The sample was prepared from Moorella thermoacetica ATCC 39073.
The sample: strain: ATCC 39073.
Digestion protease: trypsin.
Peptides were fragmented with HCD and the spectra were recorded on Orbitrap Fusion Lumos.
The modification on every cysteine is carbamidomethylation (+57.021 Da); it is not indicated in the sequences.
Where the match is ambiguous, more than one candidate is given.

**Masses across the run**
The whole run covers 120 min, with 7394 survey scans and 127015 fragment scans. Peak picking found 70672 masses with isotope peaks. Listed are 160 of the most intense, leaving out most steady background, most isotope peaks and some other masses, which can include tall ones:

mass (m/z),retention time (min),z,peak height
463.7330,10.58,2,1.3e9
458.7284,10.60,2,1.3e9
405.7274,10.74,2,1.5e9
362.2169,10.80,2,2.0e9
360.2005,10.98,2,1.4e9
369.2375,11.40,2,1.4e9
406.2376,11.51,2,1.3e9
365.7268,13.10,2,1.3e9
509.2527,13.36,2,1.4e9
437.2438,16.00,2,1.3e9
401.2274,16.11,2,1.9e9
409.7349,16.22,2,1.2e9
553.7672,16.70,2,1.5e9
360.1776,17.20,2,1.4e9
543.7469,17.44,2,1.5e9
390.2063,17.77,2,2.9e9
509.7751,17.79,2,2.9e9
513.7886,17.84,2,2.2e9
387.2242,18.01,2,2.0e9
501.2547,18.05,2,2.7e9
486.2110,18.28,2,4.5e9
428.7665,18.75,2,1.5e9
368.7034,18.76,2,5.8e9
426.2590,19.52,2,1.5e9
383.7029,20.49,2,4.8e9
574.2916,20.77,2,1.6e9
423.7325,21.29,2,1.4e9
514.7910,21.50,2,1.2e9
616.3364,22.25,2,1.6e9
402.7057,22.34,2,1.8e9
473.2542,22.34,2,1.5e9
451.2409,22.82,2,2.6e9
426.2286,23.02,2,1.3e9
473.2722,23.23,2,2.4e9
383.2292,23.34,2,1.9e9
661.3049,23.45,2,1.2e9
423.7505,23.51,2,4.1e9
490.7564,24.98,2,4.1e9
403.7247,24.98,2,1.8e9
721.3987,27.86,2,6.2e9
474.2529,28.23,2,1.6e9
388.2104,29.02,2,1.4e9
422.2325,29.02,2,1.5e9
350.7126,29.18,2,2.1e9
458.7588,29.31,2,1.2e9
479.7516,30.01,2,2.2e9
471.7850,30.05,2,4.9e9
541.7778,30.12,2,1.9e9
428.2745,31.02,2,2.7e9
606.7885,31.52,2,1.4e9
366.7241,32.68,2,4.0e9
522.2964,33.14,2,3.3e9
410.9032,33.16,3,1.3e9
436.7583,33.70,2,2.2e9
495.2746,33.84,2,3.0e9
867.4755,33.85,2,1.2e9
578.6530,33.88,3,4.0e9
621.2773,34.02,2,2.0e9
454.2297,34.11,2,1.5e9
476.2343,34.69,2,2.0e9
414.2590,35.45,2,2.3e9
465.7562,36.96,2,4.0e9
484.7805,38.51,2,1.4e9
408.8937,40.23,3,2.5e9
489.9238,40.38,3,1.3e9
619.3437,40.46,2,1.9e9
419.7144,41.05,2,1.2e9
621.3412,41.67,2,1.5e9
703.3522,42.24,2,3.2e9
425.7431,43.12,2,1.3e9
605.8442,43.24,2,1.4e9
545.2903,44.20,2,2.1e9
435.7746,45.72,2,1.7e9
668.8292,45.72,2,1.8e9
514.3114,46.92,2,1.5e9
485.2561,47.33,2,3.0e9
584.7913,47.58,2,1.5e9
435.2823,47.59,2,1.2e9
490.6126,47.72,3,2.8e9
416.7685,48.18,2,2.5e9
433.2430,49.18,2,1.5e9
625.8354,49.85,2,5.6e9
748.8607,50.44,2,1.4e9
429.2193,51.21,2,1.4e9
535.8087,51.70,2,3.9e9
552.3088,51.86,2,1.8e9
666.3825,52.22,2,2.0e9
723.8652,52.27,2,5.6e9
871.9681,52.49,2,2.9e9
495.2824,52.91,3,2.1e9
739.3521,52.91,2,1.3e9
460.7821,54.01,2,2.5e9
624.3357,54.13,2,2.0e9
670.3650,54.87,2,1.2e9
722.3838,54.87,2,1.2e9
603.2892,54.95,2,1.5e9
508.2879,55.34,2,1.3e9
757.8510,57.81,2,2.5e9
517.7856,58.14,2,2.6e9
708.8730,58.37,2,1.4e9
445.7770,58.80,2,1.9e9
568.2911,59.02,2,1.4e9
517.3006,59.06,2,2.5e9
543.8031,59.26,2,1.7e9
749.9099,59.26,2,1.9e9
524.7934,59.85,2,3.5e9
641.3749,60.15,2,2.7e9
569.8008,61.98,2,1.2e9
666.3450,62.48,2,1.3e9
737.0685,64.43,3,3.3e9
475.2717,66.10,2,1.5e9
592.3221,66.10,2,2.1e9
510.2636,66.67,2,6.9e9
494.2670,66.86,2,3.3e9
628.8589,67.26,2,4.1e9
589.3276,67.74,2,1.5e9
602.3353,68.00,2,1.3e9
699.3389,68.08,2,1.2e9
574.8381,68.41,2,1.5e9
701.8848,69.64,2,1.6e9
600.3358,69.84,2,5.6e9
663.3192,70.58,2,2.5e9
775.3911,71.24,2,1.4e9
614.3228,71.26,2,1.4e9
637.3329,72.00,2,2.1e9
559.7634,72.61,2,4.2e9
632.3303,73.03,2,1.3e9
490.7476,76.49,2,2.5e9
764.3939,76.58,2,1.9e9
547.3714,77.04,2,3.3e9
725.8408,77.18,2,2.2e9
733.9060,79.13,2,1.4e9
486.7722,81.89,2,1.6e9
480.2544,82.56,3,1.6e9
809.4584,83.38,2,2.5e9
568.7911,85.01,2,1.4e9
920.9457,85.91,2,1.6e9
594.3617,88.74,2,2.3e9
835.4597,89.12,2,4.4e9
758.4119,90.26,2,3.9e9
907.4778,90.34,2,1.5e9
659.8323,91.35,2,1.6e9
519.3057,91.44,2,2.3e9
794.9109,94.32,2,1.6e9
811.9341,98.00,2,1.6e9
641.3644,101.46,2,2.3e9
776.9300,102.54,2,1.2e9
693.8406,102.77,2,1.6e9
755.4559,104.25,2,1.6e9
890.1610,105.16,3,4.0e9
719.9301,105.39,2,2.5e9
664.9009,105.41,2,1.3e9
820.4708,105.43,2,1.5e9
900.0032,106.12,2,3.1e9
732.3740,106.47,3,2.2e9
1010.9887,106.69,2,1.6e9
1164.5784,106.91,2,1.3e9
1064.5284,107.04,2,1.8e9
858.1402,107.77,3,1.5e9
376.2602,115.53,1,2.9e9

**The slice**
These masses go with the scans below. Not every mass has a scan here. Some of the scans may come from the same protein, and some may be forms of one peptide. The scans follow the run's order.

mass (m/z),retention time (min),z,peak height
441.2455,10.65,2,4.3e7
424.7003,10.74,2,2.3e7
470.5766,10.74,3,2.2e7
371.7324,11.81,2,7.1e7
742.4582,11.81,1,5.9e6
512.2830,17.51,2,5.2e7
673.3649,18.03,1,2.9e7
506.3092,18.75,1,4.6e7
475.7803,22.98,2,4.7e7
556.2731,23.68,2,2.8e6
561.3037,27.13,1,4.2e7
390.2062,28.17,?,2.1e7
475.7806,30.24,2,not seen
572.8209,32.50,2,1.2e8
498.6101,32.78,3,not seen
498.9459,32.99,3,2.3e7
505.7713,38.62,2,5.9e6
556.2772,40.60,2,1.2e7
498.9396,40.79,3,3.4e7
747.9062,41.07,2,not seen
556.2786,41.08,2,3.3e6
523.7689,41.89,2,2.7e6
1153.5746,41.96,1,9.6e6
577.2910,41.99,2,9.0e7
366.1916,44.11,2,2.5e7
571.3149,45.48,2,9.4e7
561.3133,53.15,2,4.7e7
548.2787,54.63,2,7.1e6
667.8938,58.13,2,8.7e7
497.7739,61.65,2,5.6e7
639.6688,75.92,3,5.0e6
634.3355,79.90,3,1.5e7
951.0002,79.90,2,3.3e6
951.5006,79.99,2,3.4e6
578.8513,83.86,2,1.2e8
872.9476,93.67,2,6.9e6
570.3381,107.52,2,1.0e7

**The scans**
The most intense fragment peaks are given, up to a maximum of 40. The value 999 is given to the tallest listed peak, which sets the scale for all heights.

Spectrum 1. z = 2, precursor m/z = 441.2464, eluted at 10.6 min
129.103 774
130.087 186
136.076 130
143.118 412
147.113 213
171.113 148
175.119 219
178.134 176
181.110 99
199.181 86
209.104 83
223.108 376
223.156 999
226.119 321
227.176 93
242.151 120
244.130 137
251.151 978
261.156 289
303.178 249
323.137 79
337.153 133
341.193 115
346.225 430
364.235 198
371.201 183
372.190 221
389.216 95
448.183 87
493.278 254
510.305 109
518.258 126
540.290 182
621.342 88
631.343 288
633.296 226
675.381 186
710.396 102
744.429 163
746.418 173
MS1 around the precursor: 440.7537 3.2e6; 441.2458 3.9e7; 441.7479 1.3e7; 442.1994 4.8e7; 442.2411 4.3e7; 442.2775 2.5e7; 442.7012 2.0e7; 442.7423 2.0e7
Explained peaks: 223.156: a2 | 251.151: b2 | 129.103: y1-H2O | 346.225: b3-H2O | 261.156: y2 | 631.343: y5 | 493.278: b4 | 372.190: y3-NH3 | 147.113: y1 | 364.235: b3 | 130.087: y1-NH3 | 744.429: y6 | 244.130: y2-NH3 | 518.258: y4 | 389.216: y3 | 227.176: internal-LL | 621.342: b5 | 199.181: internal-LL-CO
Shortlist:
* HLLEQNK | 0.99
Protein: Alanine--tRNA ligase (alaS, Q2RHZ3)

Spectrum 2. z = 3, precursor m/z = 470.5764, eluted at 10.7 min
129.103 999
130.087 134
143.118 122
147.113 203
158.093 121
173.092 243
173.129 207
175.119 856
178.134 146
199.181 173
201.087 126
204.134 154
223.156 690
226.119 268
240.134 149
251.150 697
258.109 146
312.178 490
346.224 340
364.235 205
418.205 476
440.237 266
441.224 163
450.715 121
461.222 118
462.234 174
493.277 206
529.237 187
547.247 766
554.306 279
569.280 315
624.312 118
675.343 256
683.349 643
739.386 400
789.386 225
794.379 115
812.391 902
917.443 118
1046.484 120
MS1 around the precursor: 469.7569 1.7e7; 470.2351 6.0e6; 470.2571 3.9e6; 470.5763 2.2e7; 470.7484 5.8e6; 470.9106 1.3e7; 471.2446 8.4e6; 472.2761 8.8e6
Compared with scan 1, this peptide measures about 528.23 Da heavier. Recurring here: that scan's b2, b3 and b4. Moved by the same mass: that scan's y1 to 675.343 (y5 here), y2 to 789.386 (y6 here), y3 to 917.443 (y7 here), y4 to 1046.484 (y8 here).
Explained peaks: 175.119: y1 | 547.247: y4 | 251.150: b2 | 223.156: a2 | 418.205: y3 | 346.224: b3-H2O | 675.343: y5 | 789.386: y6 | 493.277: b4 | 364.235: b3 | 529.237: y4-H2O | 450.715: y7-NH3(2+) | 158.093: y1-NH3 | 1046.484: y8 | 917.443: y7
Shortlist:
* HLLEQNKENER | 0.99
Protein: Alanine--tRNA ligase (alaS, Q2RHZ3)
Likely interfering peptide: AEGLEGHAR, charge 2, m/z 470.24; its peaks: 201.087: b2 | 258.109: b3 | 440.237: y4 | 569.280: y5 | 739.386: y7

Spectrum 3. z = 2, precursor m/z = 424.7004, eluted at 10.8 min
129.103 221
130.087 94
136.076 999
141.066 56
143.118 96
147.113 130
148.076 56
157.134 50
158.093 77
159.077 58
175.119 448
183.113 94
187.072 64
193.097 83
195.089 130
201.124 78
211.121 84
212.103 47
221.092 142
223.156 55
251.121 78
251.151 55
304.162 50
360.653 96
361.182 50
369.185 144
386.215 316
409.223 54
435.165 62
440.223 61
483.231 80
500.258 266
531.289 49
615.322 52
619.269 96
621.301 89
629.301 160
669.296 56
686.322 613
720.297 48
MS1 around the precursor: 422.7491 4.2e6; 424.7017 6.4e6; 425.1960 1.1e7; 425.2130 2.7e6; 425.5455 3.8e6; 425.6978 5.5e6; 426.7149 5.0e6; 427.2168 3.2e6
Explained peaks: 129.103: y1-H2O | 147.113: y1 | 130.087: y1-NH3 | 187.072: b2 | 159.077: a2 | 531.289: y6
Shortlist:
* ADMAQAGGK | 0.90
Protein: Alanine--tRNA ligase (alaS, Q2RHZ3)
Likely interfering peptide: YGENPNR, charge 2, m/z 425.20; its peaks: 175.119: y1 | 221.092: b2 | 386.215: y3 | 500.258: y4 | 629.301: y5 | 686.322: y6

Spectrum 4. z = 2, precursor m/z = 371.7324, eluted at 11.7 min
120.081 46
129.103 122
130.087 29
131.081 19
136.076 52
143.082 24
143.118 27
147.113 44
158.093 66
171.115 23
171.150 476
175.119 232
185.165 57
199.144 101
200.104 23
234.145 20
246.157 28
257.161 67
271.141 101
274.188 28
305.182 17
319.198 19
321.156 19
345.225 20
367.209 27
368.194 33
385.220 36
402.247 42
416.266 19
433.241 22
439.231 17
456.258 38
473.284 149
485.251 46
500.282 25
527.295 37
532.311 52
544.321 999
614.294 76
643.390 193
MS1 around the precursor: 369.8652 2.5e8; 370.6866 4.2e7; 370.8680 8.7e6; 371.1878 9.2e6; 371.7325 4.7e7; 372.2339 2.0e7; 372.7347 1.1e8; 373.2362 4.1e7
Explained peaks: 544.321: y5 | 171.150: a2 | 175.119: y1 | 643.390: y6 | 473.284: y4 | 271.141: internal-AAQ | 199.144: b2 | 257.161: y2-NH3 | 158.093: y1-NH3 | 402.247: y3 | 456.258: y4-NH3 | 527.295: y5-NH3 | 385.220: y3-NH3 | 274.188: y2 | 143.118: internal-VA-CO | 143.082: internal-AA | 200.104: internal-AQ | 171.115: internal-VA
Shortlist:
* VVAAQVR | 0.99
Protein: Alanine--tRNA ligase (alaS, Q2RHZ3)

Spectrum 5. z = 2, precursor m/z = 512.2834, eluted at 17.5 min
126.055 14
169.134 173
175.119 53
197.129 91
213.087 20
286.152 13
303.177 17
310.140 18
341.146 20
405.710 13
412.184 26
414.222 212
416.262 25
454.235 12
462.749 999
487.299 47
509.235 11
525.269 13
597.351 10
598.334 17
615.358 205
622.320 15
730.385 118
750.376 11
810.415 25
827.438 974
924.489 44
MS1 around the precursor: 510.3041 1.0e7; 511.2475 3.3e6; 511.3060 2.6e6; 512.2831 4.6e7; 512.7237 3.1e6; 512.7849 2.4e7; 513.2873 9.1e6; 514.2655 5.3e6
Explained peaks: 462.749: y8(2+) | 827.438: y7 | 414.222: y7(2+) | 615.358: y5 | 169.134: a2 | 730.385: y6 | 197.129: b2 | 175.119: y1 | 487.299: y4 | 924.489: y8 | 412.184: internal-PDQA | 810.415: y7-NH3 | 416.262: y3 | 213.087: internal-PD | 341.146: internal-PDQ | 310.140: internal-PPD | 598.334: y5-NH3 | 303.177: y2 | 622.320: internal-PPDQAI | 286.152: y2-NH3 | 525.269: internal-PDQAI | 405.710: y7-NH3(2+) | 454.235: y8-NH3(2+) | 509.235: internal-PPDQA
Shortlist:
* VPPDQAIQR | 0.99
Protein: Alanine--tRNA ligase (alaS, Q2RHZ3)

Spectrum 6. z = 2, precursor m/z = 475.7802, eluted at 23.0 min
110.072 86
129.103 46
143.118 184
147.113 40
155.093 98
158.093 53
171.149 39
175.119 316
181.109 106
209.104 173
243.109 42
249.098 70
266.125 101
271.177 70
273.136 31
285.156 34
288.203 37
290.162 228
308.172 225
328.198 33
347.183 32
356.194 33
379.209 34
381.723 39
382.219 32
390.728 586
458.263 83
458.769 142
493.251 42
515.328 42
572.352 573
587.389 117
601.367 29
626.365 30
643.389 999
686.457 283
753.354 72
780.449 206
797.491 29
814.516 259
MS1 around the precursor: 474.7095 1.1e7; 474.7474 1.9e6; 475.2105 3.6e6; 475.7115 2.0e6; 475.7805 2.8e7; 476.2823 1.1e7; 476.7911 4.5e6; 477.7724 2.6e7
Explained peaks: 643.389: y6 | 390.728: y7(2+) | 572.352: y5 | 175.119: y1 | 290.162: b3-H2O | 308.172: b3 | 780.449: y7 | 143.118: a2 | 209.104: internal-HA | 181.109: internal-HA-CO | 266.125: internal-HAG | 110.072: H immonium | 271.177: y2-NH3 | 158.093: y1-NH3 | 243.109: internal-AGN | 515.328: y4 | 288.203: y2 | 285.156: internal-GNL | 379.209: b4 | 356.194: internal-AGNL | 382.219: y7-NH3(2+) | 626.365: y6-NH3
Shortlist:
* GIHAGNLLR | 0.99
Protein: Alanine--tRNA ligase (alaS, Q2RHZ3)

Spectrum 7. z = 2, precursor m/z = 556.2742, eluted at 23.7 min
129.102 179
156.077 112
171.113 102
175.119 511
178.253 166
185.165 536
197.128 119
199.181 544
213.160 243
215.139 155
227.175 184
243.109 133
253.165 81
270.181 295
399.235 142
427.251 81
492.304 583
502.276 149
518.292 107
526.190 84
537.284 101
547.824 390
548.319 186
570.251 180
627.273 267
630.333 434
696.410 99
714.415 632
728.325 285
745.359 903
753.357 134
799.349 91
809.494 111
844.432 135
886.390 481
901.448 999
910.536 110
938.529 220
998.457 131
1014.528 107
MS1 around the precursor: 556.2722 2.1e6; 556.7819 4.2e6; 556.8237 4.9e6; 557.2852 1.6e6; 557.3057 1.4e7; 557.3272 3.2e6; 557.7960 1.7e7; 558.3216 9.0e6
Explained peaks: 175.119: y1 | 753.357: y7 | 998.457: y10 | 171.113: b2 | 537.284: y5
Shortlist:
* LGSTSEAGSFR | 0.80
Protein: Alanine--tRNA ligase (alaS, Q2RHZ3), if the peptide is right

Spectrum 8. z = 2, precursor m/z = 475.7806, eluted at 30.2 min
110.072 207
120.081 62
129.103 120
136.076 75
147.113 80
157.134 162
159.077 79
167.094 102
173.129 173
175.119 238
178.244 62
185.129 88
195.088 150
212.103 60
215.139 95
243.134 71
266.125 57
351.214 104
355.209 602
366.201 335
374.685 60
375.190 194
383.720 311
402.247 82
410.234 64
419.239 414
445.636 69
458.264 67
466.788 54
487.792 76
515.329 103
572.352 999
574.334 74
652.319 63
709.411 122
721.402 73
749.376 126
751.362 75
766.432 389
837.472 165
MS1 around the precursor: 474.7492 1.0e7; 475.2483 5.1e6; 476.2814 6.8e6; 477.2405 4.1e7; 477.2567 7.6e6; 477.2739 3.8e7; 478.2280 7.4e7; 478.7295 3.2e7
Explained peaks: 572.352: y5 | 355.209: y6(2+) | 175.119: y1 | 110.072: H immonium | 709.411: y6 | 515.329: y4 | 266.125: internal-AHG
Shortlist:
* GIAHGNLLR | 0.45
* GIHAGNLLR | 0.20
* IGHAGNLLR | 0.05
The peaks leave doubt about the order of one residue pair.

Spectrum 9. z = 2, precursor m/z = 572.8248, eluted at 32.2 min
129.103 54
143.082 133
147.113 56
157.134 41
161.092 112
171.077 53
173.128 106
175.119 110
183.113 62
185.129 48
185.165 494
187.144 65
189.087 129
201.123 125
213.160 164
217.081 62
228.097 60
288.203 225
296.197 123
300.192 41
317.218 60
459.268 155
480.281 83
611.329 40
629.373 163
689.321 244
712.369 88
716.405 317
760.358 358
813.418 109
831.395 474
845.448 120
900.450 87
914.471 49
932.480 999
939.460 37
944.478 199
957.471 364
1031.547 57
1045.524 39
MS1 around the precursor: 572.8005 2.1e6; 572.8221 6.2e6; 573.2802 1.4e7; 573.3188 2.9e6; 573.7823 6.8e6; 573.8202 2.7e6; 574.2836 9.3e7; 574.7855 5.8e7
Explained peaks: 932.480: y10 | 185.165: a2 | 716.405: y8 | 213.160: b2 | 629.373: y7 | 459.268: y5 | 189.087: internal-SE-CO | 845.448: y9 | 175.119: y1 | 217.081: internal-SE | 1031.547: y11 | 914.471: y10-H2O | 300.192: b3
Shortlist:
* LVSESGIGAGVR | 0.90
Protein: Alanine--tRNA ligase (alaS, Q2RHZ3)

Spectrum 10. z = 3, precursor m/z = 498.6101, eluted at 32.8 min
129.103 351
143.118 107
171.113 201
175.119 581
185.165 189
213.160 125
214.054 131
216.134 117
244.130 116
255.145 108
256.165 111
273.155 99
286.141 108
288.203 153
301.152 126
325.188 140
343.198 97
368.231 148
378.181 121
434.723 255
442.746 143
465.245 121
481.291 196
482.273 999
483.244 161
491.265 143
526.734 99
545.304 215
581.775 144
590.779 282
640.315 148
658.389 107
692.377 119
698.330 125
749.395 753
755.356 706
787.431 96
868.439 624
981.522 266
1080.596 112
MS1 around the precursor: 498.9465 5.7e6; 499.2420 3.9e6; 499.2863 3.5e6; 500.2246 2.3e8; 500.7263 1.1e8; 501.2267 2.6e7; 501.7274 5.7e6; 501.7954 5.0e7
Explained peaks: 755.356: y7 | 868.439: y8 | 175.119: y1 | 981.522: y9 | 434.723: y8(2+) | 171.113: b2 | 483.244: y4 | 491.265: y9(2+) | 301.152: internal-GSGV | 698.330: y6 | 378.181: y7(2+) | 244.130: internal-SGV | 1080.596: y10 | 256.165: internal-GVV | 143.118: a2 | 343.198: internal-SGVV
Shortlist:
* LGSGVVILGSQHNGR | 0.99
Protein: Alanine--tRNA ligase (alaS, Q2RHZ3)

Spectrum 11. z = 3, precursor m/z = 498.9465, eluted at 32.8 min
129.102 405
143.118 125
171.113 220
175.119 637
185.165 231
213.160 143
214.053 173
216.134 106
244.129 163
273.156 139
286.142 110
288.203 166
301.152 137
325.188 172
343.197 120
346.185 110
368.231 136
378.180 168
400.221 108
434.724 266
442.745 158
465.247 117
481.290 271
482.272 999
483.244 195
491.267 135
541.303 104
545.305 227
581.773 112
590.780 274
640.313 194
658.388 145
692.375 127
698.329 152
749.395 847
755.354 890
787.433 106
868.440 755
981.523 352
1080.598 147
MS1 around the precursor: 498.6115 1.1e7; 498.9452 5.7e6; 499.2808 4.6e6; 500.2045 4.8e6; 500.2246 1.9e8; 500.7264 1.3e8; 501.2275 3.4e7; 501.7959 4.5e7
Explained peaks: 755.354: y7 | 868.440: y8 | 175.119: y1 | 981.523: y9 | 434.724: y8(2+) | 185.165: internal-VI-CO | 171.113: b2 | 483.244: y4 | 378.180: y7(2+) | 244.129: internal-SGV | 698.329: y6 | 1080.598: y10 | 213.160: internal-VI | 301.152: internal-GSGV | 491.267: y9(2+) | 143.118: a2 | 343.197: internal-SGVV | 346.185: y3
Shortlist:
* LGSGVVILGSQHNGR as its M+1 isotope | 0.99
Protein: Alanine--tRNA ligase (alaS, Q2RHZ3)

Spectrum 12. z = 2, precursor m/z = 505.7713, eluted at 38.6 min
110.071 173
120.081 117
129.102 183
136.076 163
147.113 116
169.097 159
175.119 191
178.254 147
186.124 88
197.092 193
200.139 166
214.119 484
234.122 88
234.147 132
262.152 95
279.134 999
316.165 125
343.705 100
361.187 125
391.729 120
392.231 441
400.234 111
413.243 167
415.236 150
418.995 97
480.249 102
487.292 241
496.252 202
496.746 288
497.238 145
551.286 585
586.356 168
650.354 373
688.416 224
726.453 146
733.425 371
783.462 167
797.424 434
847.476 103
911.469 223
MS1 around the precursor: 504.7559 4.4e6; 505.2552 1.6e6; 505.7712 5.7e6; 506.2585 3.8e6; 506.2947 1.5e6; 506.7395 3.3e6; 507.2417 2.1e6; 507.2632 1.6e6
Explained peaks: 551.286: y5 | 214.119: b2 | 797.424: y7 | 650.354: y6 | 733.425: y7-CH4SO | 911.469: y8 | 197.092: b2-NH3 | 129.102: y1-H2O | 586.356: y6-CH4SO | 234.147: y2 | 361.187: b3 | 120.081: F immonium | 147.113: y1 | 480.249: y4 | 186.124: a2
Shortlist:
* VNFVAM[+15.9949]VSK | 0.99
Protein: Alanine--tRNA ligase (alaS, Q2RHZ3)

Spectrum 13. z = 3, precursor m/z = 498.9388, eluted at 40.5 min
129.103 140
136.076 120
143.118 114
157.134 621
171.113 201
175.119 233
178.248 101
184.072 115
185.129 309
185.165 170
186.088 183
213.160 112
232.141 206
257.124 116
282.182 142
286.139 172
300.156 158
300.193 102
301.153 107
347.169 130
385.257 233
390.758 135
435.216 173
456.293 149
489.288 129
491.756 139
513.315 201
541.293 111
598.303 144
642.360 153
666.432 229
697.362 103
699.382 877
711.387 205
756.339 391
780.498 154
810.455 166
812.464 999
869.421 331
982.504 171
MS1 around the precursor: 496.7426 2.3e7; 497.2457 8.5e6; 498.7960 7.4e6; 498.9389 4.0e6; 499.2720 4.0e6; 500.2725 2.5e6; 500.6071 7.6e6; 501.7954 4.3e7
Compared with scan 10, this peptide measures about 0.99 Da heavier. The peaks in common include that scan's b2 and y1. Shifted by that mass, divided by the ion's charge: that scan's y7 to 756.339, y8 to 869.421, y8(2+) to 435.216, y9 to 982.504, y9(2+) to 491.756.
Explained peaks: 756.339: y7 | 869.421: y8 | 175.119: y1 | 232.141: y2 | 171.113: b2 | 435.216: y8(2+) | 982.504: y9 | 491.756: y9(2+) | 347.169: y3 | 143.118: a2 | 541.293: y10(2+) | 301.153: internal-GSGV
Shortlist:
* LGSGVVILGSQHN[+0.9840]GR | 0.98
Protein: Alanine--tRNA ligase (alaS, Q2RHZ3)

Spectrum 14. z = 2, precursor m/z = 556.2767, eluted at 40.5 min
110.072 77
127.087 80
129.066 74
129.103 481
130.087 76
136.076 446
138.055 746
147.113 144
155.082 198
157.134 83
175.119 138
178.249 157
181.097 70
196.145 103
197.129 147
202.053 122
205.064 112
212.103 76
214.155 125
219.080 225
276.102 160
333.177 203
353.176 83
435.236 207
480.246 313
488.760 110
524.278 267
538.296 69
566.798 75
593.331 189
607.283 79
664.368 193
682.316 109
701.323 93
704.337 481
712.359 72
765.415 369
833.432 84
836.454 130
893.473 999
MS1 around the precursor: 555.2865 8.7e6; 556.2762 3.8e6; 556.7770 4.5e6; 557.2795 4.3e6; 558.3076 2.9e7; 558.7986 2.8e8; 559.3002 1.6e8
Explained peaks: 893.473: y9 | 129.103: y1-H2O | 765.415: y7 | 480.246: y4 | 524.278: parent-CH4SO(2+) | 219.080: b2 | 333.177: y3 | 155.082: b2-CH4SO | 664.368: y6 | 593.331: y5 | 276.102: b3 | 147.113: y1 | 836.454: y8 | 130.087: y1-NH3 | 212.103: b3-CH4SO
Shortlist:
* AM[+15.9949]GATALFGEK | 0.99
Protein: Alanine--tRNA ligase (alaS, Q2RHZ3)

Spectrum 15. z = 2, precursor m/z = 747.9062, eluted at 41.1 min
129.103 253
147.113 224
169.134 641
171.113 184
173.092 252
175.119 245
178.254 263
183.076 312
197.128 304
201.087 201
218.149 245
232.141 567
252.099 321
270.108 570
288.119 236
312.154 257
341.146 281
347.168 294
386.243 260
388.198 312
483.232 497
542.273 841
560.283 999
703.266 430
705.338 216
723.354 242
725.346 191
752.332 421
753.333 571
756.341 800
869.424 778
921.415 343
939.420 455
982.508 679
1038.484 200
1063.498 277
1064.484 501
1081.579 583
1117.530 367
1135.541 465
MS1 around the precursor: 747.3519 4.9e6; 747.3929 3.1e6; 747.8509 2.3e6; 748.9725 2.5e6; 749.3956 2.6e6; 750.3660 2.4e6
Same neutral mass as scan 13, in a different charge state. Recurring here: scan 13's b2, y1, y2, y3, y7, y8 and y9.
Explained peaks: 756.341: y7 | 869.424: y8 | 982.508: y9 | 1081.579: y10 | 232.141: y2 | 347.168: y3 | 175.119: y1 | 171.113: b2
Shortlist:
* LGSGVVILGSQHN[+0.9840]GR | 0.99
Protein: Alanine--tRNA ligase (alaS, Q2RHZ3)

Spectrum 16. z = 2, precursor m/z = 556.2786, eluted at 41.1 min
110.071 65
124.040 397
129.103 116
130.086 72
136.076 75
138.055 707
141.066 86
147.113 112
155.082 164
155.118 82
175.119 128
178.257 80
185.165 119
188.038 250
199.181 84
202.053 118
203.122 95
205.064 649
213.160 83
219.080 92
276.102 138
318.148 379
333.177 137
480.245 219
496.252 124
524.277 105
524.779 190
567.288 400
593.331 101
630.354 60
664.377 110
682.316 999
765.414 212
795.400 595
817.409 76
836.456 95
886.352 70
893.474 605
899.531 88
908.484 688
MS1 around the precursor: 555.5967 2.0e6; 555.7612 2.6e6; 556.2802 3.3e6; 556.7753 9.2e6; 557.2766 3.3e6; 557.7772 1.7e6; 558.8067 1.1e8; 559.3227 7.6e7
The same precursor as scan 14. Recurring here: scan 14's y1, y3, y4, y5, y6, y7, y8 and y9.
Explained peaks: 893.474: y9 | 480.245: y4 | 765.414: y7 | 155.082: b2-CH4SO | 276.102: b3 | 333.177: y3 | 129.103: y1-H2O | 147.113: y1 | 664.377: y6 | 524.277: parent-CH4SO(2+) | 593.331: y5 | 836.456: y8 | 219.080: b2 | 130.086: y1-NH3
Shortlist:
* AM[+15.9949]GATALFGEK | 0.99
Protein: Alanine--tRNA ligase (alaS, Q2RHZ3)
Likely interfering peptide: GM[+15.9949]LIDATYGR, charge 2, m/z 556.78; its peaks: 175.119: y1 | 205.064: b2 | 318.148: b3 | 496.252: y4 | 567.288: y5 | 682.316: y6 | 795.400: y7 | 908.484: y8

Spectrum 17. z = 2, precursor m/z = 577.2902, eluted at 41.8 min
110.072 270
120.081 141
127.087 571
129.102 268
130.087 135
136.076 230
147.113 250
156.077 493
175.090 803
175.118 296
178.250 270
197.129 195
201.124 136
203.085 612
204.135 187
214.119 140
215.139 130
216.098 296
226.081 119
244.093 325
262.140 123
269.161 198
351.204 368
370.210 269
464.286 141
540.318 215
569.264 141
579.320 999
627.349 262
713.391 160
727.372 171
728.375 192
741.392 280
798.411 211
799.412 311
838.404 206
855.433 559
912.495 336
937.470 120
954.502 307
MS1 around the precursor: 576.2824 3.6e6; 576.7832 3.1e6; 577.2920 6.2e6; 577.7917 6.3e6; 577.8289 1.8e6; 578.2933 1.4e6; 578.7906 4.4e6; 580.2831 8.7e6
Explained peaks: 244.093: b2 | 216.098: a2 | 129.102: y1-H2O | 147.113: y1 | 136.076: Y immonium | 130.087: y1-NH3 | 262.140: y2 | 226.081: b2-H2O
Shortlist:
* NELASYTIDK | 0.90
Protein: Alanine--tRNA ligase (alaS, Q2RHZ3)

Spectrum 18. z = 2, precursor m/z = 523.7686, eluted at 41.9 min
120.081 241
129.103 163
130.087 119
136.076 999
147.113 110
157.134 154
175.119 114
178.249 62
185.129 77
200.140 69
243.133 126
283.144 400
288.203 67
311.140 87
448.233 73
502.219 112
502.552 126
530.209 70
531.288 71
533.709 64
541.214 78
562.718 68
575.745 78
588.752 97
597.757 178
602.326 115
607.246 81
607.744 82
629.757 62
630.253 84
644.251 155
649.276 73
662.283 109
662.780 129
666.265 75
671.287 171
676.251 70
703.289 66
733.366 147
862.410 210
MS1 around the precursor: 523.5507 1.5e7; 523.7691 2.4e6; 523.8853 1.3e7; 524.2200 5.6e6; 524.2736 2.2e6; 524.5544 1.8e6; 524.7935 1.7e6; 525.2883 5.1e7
Explained peaks: 862.410: y7 | 157.134: a2 | 733.366: y6 | 602.326: y5 | 175.119: y1 | 185.129: b2 | 531.288: y4
Shortlist:
* ALEMALQDR | 0.99
Protein: Alanine--tRNA ligase (alaS, Q2RHZ3)

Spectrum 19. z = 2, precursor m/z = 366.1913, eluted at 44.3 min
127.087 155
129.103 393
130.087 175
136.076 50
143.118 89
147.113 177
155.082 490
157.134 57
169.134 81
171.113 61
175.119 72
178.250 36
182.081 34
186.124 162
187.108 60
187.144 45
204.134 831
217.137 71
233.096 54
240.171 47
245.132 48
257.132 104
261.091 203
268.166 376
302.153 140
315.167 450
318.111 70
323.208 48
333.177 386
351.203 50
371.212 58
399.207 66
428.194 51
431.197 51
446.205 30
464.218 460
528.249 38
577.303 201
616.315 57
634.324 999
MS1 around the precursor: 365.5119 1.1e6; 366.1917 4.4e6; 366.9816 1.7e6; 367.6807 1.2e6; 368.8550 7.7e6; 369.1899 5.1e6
Explained peaks: none
Shortlist: none found

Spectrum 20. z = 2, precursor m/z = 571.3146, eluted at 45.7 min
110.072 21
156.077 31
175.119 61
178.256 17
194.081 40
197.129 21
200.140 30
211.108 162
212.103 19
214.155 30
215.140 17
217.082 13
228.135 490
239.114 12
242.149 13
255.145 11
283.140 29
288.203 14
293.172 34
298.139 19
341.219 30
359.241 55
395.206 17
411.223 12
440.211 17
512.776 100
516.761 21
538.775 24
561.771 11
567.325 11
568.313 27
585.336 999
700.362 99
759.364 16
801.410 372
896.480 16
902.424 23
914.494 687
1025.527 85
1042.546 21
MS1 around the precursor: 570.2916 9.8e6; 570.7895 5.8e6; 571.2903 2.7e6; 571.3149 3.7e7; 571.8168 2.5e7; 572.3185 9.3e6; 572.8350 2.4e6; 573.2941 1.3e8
Explained peaks: 585.336: y5 | 914.494: y8 | 228.135: b2 | 801.410: y7 | 211.108: b2-NH3 | 512.776: y9-H2O(2+) | 700.362: y6 | 1025.527: y9-NH3 | 175.119: y1 | 359.241: y3 | 293.172: y5(2+) | 214.155: internal-QI-CO | 200.140: a2 | 341.219: b3 | 568.313: y5-NH3 | 197.129: internal-IT-H2O | 1042.546: y9 | 298.139: internal-PEA | 215.140: internal-IT | 896.480: y8-H2O | 288.203: y2 | 217.082: internal-TD | 242.149: internal-QI | 411.223: internal-PEAL | 567.325: y5-H2O
Shortlist:
* VQITDPEALR | 0.99
Protein: Alanine--tRNA ligase (alaS, Q2RHZ3)

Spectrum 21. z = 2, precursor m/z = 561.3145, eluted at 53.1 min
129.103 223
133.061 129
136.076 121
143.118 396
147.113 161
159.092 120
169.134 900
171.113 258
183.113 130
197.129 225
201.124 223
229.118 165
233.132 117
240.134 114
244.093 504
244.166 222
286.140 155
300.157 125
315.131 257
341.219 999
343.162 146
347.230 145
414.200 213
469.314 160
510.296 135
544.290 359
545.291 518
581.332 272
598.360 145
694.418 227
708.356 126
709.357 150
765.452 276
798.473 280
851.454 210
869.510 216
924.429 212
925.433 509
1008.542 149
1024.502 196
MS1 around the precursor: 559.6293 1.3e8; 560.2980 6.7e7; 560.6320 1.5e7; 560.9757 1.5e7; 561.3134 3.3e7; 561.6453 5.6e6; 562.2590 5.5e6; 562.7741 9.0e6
Explained peaks: 765.452: y7 | 581.332: y5 | 694.418: y6 | 129.103: y1-H2O | 201.124: a2 | 229.118: b2 | 147.113: y1 | 1008.542: y9 | 347.230: y3 | 510.296: y4 | 136.076: Y immonium
Shortlist:
* LDQALAYSLK | 0.99
Protein: Alanine--tRNA ligase (alaS, Q2RHZ3)
Likely interfering peptide: VADQVADLASIEKPPK, charge 3, m/z 560.98; its peaks: 171.113: b2 | 244.166: y2 | 286.140: b3 | 341.219: y3 | 414.200: b4 | 469.314: y4 | 598.360: y5 | 798.473: y7 | 869.510: y8

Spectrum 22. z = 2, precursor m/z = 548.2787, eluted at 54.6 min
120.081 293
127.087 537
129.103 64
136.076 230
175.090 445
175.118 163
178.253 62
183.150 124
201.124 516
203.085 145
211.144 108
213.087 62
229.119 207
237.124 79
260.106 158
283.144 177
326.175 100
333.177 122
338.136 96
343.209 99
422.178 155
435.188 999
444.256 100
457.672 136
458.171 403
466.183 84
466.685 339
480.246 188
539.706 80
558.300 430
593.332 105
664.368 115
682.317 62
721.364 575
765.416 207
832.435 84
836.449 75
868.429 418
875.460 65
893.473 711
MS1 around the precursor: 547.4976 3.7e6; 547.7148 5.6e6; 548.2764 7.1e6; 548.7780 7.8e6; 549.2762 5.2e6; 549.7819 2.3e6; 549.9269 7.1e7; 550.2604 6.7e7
Compared with scan 14, the neutral mass is about 16.00 Da lighter. Shared peaks include scan 14's y3, y4, y5, y6, y7, y8 and y9. Shifted by that mass: that scan's b2 to 203.085, b3 to 260.106.
Explained peaks: 893.473: y9 | 175.090: a2 | 120.081: F immonium | 765.416: y7 | 480.246: y4 | 260.106: b3 | 203.085: b2 | 333.177: y3 | 664.368: y6 | 593.332: y5 | 836.449: y8 | 875.460: y9-H2O | 129.103: y1-H2O
Shortlist:
* AMGATALFGEK | 0.99
Protein: Alanine--tRNA ligase (alaS, Q2RHZ3)

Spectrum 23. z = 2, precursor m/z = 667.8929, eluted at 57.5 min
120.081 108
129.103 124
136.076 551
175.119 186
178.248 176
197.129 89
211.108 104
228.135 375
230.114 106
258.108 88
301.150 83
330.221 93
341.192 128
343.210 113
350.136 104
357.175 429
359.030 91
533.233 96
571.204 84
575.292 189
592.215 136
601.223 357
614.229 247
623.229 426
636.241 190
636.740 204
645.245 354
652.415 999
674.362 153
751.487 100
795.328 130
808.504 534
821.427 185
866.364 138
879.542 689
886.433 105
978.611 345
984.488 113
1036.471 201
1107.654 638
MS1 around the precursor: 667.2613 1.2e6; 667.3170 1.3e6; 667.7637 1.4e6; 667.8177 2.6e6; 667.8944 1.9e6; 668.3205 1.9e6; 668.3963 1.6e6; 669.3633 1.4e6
Explained peaks: 652.415: y6 | 879.542: y9 | 1107.654: y11 | 808.504: y8 | 357.175: b3 | 228.135: b2 | 978.611: y10 | 175.119: y1 | 343.210: y3 | 230.114: internal-QE-CO | 211.108: b2-NH3 | 751.487: y7 | 197.129: internal-VP | 258.108: internal-QE
Shortlist:
* VQEVAGVPVLPAR | 0.99
Protein: Alanine--tRNA ligase (alaS, Q2RHZ3)

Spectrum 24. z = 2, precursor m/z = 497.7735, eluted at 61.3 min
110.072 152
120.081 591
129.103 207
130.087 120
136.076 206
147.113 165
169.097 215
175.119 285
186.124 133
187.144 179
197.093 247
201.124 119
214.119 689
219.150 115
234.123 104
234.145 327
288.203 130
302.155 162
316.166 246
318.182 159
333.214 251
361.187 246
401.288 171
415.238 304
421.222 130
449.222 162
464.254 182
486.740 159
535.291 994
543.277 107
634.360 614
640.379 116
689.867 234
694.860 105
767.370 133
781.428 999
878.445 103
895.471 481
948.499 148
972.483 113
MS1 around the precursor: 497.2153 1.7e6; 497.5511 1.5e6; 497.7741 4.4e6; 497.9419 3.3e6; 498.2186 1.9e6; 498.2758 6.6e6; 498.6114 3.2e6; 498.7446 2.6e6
Relative to scan 12, the neutral mass is about 16.00 Da lighter. Shared peaks include scan 12's b2, b3, y1 and y2. Moved by the same mass: that scan's y4 to 464.254, y5 to 535.291, y6 to 634.360, y7 to 781.428, y8 to 895.471.
Explained peaks: 781.428: y7 | 535.291: y5 | 214.119: b2 | 634.360: y6 | 120.081: F immonium | 895.471: y8 | 234.145: y2 | 333.214: y3 | 197.093: b2-NH3 | 361.187: b3 | 129.103: y1-H2O | 464.254: y4 | 147.113: y1 | 449.222: internal-FVAM | 302.155: internal-VAM | 318.182: internal-FVA | 186.124: a2 | 130.087: y1-NH3 | 878.445: y8-NH3
Shortlist:
* VNFVAMVSK | 0.99
Protein: Alanine--tRNA ligase (alaS, Q2RHZ3)

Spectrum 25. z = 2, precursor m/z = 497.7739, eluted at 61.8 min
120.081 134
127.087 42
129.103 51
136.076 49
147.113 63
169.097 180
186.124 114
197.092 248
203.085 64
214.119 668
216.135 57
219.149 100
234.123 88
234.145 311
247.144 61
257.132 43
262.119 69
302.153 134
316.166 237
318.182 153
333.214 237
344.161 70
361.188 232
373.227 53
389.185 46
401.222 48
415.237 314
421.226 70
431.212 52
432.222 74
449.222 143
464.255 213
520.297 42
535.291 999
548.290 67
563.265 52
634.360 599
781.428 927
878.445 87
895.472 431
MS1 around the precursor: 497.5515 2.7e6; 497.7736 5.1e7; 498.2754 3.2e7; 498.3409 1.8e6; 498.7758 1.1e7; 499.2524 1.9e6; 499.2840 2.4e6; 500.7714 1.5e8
The same precursor as scan 24. Shared peaks include scan 24's y1, y2, y3, y4, y5, y6, y7 and y8.
Explained peaks: 535.291: y5 | 781.428: y7 | 214.119: b2 | 634.360: y6 | 895.472: y8 | 234.145: y2 | 197.092: b2-NH3 | 333.214: y3 | 361.188: b3 | 464.255: y4 | 318.182: internal-FVA | 449.222: internal-FVAM | 120.081: F immonium | 302.153: internal-VAM | 186.124: a2 | 219.149: internal-FV-CO | 234.123: internal-NF-CO | 878.445: y8-NH3 | 432.222: internal-NFVA | 344.161: b3-NH3 | 262.119: internal-NF | 203.085: internal-AM | 147.113: y1 | 247.144: internal-FV | 216.135: y2-H2O | 129.103: y1-H2O | 401.222: internal-VAMV | 389.185: internal-AMVS
Shortlist:
* VNFVAMVSK | 0.99
Protein: Alanine--tRNA ligase (alaS, Q2RHZ3)

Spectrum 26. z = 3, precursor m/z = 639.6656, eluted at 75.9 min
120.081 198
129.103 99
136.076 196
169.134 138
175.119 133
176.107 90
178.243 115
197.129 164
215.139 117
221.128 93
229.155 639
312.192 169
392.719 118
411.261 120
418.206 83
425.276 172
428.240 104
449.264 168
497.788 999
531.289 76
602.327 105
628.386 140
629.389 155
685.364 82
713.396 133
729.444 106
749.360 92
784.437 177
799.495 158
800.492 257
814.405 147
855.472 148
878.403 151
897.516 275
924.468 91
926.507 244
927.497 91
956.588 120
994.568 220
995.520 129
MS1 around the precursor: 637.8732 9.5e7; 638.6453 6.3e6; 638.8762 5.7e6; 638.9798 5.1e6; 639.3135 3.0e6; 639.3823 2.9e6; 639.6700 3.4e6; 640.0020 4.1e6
Compared with scan 18, this peptide measures about 870.45 Da heavier. Shared peaks include that scan's y1, y4 and y5.
Explained peaks: 926.507: b10 | 120.081: b2-NH3(2+) | 784.437: b8 | 878.403: y7 | 855.472: b9 | 814.405: y7-CH4SO | 713.396: b7 | 175.119: y1 | 392.719: b8(2+) | 602.327: y5 | 428.240: b9(2+) | 749.360: y6 | 927.497: y8-CH4SO | 418.206: y3 | 685.364: y6-CH4SO | 531.289: y4
Shortlist:
* RVEAVTGAAALEM[+15.9949]ALQDR | 0.99
Protein: Alanine--tRNA ligase (alaS, Q2RHZ3)

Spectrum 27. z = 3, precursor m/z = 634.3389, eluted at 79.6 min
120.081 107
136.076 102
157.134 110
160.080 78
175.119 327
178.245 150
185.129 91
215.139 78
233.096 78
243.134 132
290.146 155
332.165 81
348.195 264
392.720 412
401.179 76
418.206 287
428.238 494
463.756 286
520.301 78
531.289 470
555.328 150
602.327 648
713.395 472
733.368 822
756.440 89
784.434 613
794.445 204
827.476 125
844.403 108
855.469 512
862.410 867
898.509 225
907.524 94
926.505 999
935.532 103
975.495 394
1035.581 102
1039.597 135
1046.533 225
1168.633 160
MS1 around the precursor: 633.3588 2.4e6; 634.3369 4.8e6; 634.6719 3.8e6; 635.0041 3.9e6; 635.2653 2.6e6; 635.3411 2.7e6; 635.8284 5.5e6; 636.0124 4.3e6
Against scan 26, the neutral mass is about 15.98 Da lighter. The peaks in common include that scan's b8(2+), b9, b9(2+), b10, y1, y3, y4 and y5. Moved by the same mass: scan 26's y6 to 733.368, y7 to 862.410.
Explained peaks: 926.505: b10 | 862.410: y7 | 733.368: y6 | 602.327: y5 | 784.434: b8 | 855.469: b9 | 428.238: b9(2+) | 713.395: b7 | 531.289: y4 | 392.720: b8(2+) | 975.495: y8 | 175.119: y1 | 418.206: y3 | 463.756: b10(2+) | 348.195: b7-H2O(2+) | 898.509: a10 | 1046.533: y9 | 1168.633: b12 | 290.146: y2 | 555.328: b5 | 1039.597: b11 | 243.134: internal-LE | 827.476: a9 | 157.134: internal-AL-CO | 844.403: y7-H2O | 120.081: b2-NH3(2+) | 185.129: internal-AL | 756.440: a8 | 215.139: internal-LE-CO | 520.301: b11(2+) | 401.179: y3-NH3
Shortlist:
* RVEAVTGAAALEMALQDR | 0.99
Protein: Alanine--tRNA ligase (alaS, Q2RHZ3)

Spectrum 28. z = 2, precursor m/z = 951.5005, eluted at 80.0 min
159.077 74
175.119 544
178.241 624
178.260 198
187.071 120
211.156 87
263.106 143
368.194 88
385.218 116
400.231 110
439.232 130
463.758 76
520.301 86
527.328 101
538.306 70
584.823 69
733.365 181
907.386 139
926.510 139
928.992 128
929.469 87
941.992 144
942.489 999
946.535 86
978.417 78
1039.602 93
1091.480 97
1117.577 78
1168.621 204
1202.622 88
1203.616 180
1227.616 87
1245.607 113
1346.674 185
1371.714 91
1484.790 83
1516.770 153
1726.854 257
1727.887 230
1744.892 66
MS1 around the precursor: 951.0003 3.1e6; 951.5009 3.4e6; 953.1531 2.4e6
Explained peaks: 942.489: parent-NH3(2+) | 175.119: y1 | 1726.854: b17 | 1727.887: y17-NH3 | 1168.621: b12 | 1346.674: y13 | 733.365: y6 | 1516.770: y15 | 941.992: parent-H2O(2+) | 926.510: b10 | 439.232: b4-NH3 | 385.218: b3 | 1245.607: y12 | 1039.602: b11 | 368.194: b3-NH3 | 1227.616: y12-H2O | 520.301: b11(2+) | 1117.577: y10 | 463.758: b10(2+) | 159.077: internal-TG | 538.306: b5-NH3 | 584.823: b12(2+) | 1744.892: y17
Shortlist:
* RVEAVTGAAALEMALQDR as its M+1 isotope | 0.99
Protein: Alanine--tRNA ligase (alaS, Q2RHZ3)

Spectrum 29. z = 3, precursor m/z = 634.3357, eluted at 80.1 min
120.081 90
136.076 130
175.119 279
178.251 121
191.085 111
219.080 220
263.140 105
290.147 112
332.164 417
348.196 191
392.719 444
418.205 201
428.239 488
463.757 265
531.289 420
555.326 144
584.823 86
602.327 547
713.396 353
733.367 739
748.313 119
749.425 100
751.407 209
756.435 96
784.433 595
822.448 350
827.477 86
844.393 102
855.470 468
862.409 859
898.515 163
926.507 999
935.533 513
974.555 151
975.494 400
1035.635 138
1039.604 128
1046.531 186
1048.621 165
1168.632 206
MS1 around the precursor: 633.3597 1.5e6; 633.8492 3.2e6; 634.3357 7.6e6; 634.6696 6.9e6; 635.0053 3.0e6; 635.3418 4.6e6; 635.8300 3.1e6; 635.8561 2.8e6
The same precursor as scan 27 and at about the same time. Shared peaks include that scan's y2, y3, y4, y5, y6, y7, y8 and y9.
Explained peaks: 926.507: b10 | 862.409: y7 | 733.367: y6 | 784.433: b8 | 602.327: y5 | 428.239: b9(2+) | 855.470: b9 | 392.719: b8(2+) | 531.289: y4 | 975.494: y8 | 713.396: b7 | 175.119: y1 | 463.757: b10(2+) | 1168.632: b12 | 418.205: y3 | 348.196: b7-H2O(2+) | 1046.531: y9 | 898.515: a10 | 555.326: b5 | 290.147: y2 | 844.393: y7-H2O | 756.435: a8 | 120.081: b2-NH3(2+) | 584.823: b12(2+) | 827.477: a9
Shortlist:
* RVEAVTGAAALEMALQDR | 0.99
Protein: Alanine--tRNA ligase (alaS, Q2RHZ3)

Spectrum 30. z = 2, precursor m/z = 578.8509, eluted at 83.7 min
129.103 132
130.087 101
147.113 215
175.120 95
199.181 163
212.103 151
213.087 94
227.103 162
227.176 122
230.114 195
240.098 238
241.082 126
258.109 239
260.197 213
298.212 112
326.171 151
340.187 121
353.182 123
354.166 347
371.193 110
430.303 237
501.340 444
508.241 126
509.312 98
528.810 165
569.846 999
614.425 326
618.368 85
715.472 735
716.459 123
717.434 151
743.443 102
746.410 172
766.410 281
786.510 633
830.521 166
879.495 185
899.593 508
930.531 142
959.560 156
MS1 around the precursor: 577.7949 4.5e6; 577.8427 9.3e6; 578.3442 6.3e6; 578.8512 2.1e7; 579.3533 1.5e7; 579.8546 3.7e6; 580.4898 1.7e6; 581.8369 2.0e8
Explained peaks: 569.846: parent-H2O(2+) | 715.472: y7 | 786.510: y8 | 899.593: y9 | 501.340: y5 | 354.166: b3-NH3 | 614.425: y6 | 766.410: b8-H2O | 258.109: b2 | 240.098: b2-H2O | 430.303: y4 | 147.113: y1 | 260.197: y2 | 230.114: a2 | 879.495: b9-H2O | 199.181: internal-LL-CO | 129.103: y1-H2O | 241.082: b2-NH3 | 353.182: b3-H2O | 227.176: internal-LL | 371.193: b3 | 130.087: y1-NH3
Shortlist:
* QELATIAGLLK | 0.99
Protein: Alanine--tRNA ligase (alaS, Q2RHZ3)

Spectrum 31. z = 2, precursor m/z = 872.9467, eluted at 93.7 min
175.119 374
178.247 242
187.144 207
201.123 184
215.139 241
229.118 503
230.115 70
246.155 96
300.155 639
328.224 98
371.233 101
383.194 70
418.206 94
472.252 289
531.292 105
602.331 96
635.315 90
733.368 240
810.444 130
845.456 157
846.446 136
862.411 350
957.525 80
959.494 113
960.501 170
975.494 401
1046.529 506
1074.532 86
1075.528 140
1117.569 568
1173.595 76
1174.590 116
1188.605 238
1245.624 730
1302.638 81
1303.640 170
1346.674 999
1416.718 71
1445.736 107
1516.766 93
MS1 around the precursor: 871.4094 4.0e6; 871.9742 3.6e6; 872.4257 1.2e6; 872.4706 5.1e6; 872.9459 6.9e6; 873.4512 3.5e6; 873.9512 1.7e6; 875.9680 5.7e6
Against scan 29, this peptide measures about 156.11 Da lighter. Shared peaks include that scan's y1, y3, y4, y5, y6, y7, y8 and y9.
Explained peaks: 1346.674: y13 | 1245.624: y12 | 300.155: b3 | 1117.569: y10 | 1046.529: y9 | 229.118: b2 | 975.494: y8 | 175.119: y1 | 862.411: y7 | 733.368: y6 | 1188.605: y11 | 201.123: a2 | 1445.736: y14 | 531.292: y4 | 602.331: y5 | 418.206: y3 | 230.115: internal-TGA
Shortlist:
* VEAVTGAAALEMALQDR | 0.99
Protein: Alanine--tRNA ligase (alaS, Q2RHZ3)
Likely interfering peptide: TILLEVDNPLYPEAR, charge 2, m/z 871.97; its peaks: 215.139: b2 | 246.155: y2 | 328.224: b3 | 472.252: y4 | 635.315: y5 | 845.456: y7 | 959.494: y8 | 1173.595: y10 | 1302.638: y11

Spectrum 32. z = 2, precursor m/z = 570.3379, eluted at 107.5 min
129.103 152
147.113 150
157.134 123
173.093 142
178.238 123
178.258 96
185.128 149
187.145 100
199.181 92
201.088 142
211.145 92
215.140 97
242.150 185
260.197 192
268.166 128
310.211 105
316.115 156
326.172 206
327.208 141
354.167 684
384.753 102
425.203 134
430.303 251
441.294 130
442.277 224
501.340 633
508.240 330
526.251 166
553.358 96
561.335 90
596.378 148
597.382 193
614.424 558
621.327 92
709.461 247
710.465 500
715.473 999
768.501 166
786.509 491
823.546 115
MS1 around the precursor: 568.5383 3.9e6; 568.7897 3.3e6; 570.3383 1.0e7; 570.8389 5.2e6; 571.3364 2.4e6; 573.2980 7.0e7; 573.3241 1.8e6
Compared with scan 30, the neutral mass is about 17.03 Da lighter. Recurring here: scan 30's y1, y2, y4, y5, y6, y7 and y8. Moved by the same mass: that scan's b3 to 354.167.
Explained peaks: 715.473: y7 | 354.167: b3 | 501.340: y5 | 614.424: y6 | 786.509: y8 | 508.240: b5-H2O | 430.303: y4 | 326.172: a3 | 260.197: y2 | 242.150: internal-IAG | 768.501: y8-H2O | 526.251: b5 | 129.103: y1-H2O | 147.113: y1 | 185.128: internal-LA | 173.093: internal-AT | 425.203: b4 | 441.294: y9-H2O(2+) | 157.134: internal-LA-CO | 384.753: y8-H2O(2+) | 187.145: internal-TI-CO | 215.140: internal-TI | 621.327: b6-H2O | 561.335: parent-H2O(2+)
Shortlist:
* [-17.0265]-QELATIAGLLK | 0.99
Protein: Alanine--tRNA ligase (alaS, Q2RHZ3)

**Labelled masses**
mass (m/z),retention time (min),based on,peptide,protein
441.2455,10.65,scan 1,HLLEQNK,alaS
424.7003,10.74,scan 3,ADMAQAGGK,alaS
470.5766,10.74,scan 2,HLLEQNKENER,alaS
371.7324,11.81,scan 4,VVAAQVR,alaS
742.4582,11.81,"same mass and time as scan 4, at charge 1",VVAAQVR,alaS
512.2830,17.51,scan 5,VPPDQAIQR,alaS
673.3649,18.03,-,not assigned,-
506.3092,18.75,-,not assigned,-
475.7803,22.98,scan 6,GIHAGNLLR,alaS
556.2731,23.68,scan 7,LGSTSEAGSFR (uncertain),"alaS, if the peptide is right"
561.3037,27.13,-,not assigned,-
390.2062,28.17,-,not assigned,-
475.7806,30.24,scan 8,GIAHGNLLR (only a guess),-
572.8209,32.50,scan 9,LVSESGIGAGVR,alaS
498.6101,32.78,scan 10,LGSGVVILGSQHNGR,alaS
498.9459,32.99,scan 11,LGSGVVILGSQHNGR as its M+1 isotope,alaS
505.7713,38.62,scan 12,VNFVAM[+15.9949]VSK,alaS
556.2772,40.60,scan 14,AM[+15.9949]GATALFGEK,alaS
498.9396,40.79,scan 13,LGSGVVILGSQHN[+0.9840]GR,alaS
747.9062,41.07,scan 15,LGSGVVILGSQHN[+0.9840]GR,alaS
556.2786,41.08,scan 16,AM[+15.9949]GATALFGEK,alaS
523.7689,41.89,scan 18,ALEMALQDR,alaS
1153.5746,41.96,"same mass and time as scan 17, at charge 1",NELASYTIDK,alaS
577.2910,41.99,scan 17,NELASYTIDK,alaS
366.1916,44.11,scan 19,not assigned,-
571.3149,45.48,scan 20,VQITDPEALR,alaS
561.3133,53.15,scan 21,LDQALAYSLK,alaS
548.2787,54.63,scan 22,AMGATALFGEK,alaS
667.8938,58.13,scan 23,VQEVAGVPVLPAR,alaS
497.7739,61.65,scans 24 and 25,VNFVAMVSK,alaS
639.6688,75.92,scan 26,RVEAVTGAAALEM[+15.9949]ALQDR,alaS
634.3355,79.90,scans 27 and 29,RVEAVTGAAALEMALQDR,alaS
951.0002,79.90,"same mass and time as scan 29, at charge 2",RVEAVTGAAALEMALQDR,alaS
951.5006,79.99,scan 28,RVEAVTGAAALEMALQDR as its M+1 isotope,alaS
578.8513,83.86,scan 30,QELATIAGLLK,alaS
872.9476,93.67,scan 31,VEAVTGAAALEMALQDR,alaS
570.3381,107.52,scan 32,[-17.0265]-QELATIAGLLK,alaS

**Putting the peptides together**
- Scans 1, 2, 3, 4, 5, 6, 9, 10, 11, 12, 13, 14, 15, 16, 17, 18, 20, 21, 22, 23, 24, 25, 26, 27, 28, 29, 30, 31 and 32: 18 peptides of Alanine--tRNA ligase (alaS, Q2RHZ3). These scans cover residues 642-652, 686-735, 738-748, 755-764, 769-791, 801-824, 830-838, 852-860 and 865-881 of its 881 residues. Scan 7 may belong here too.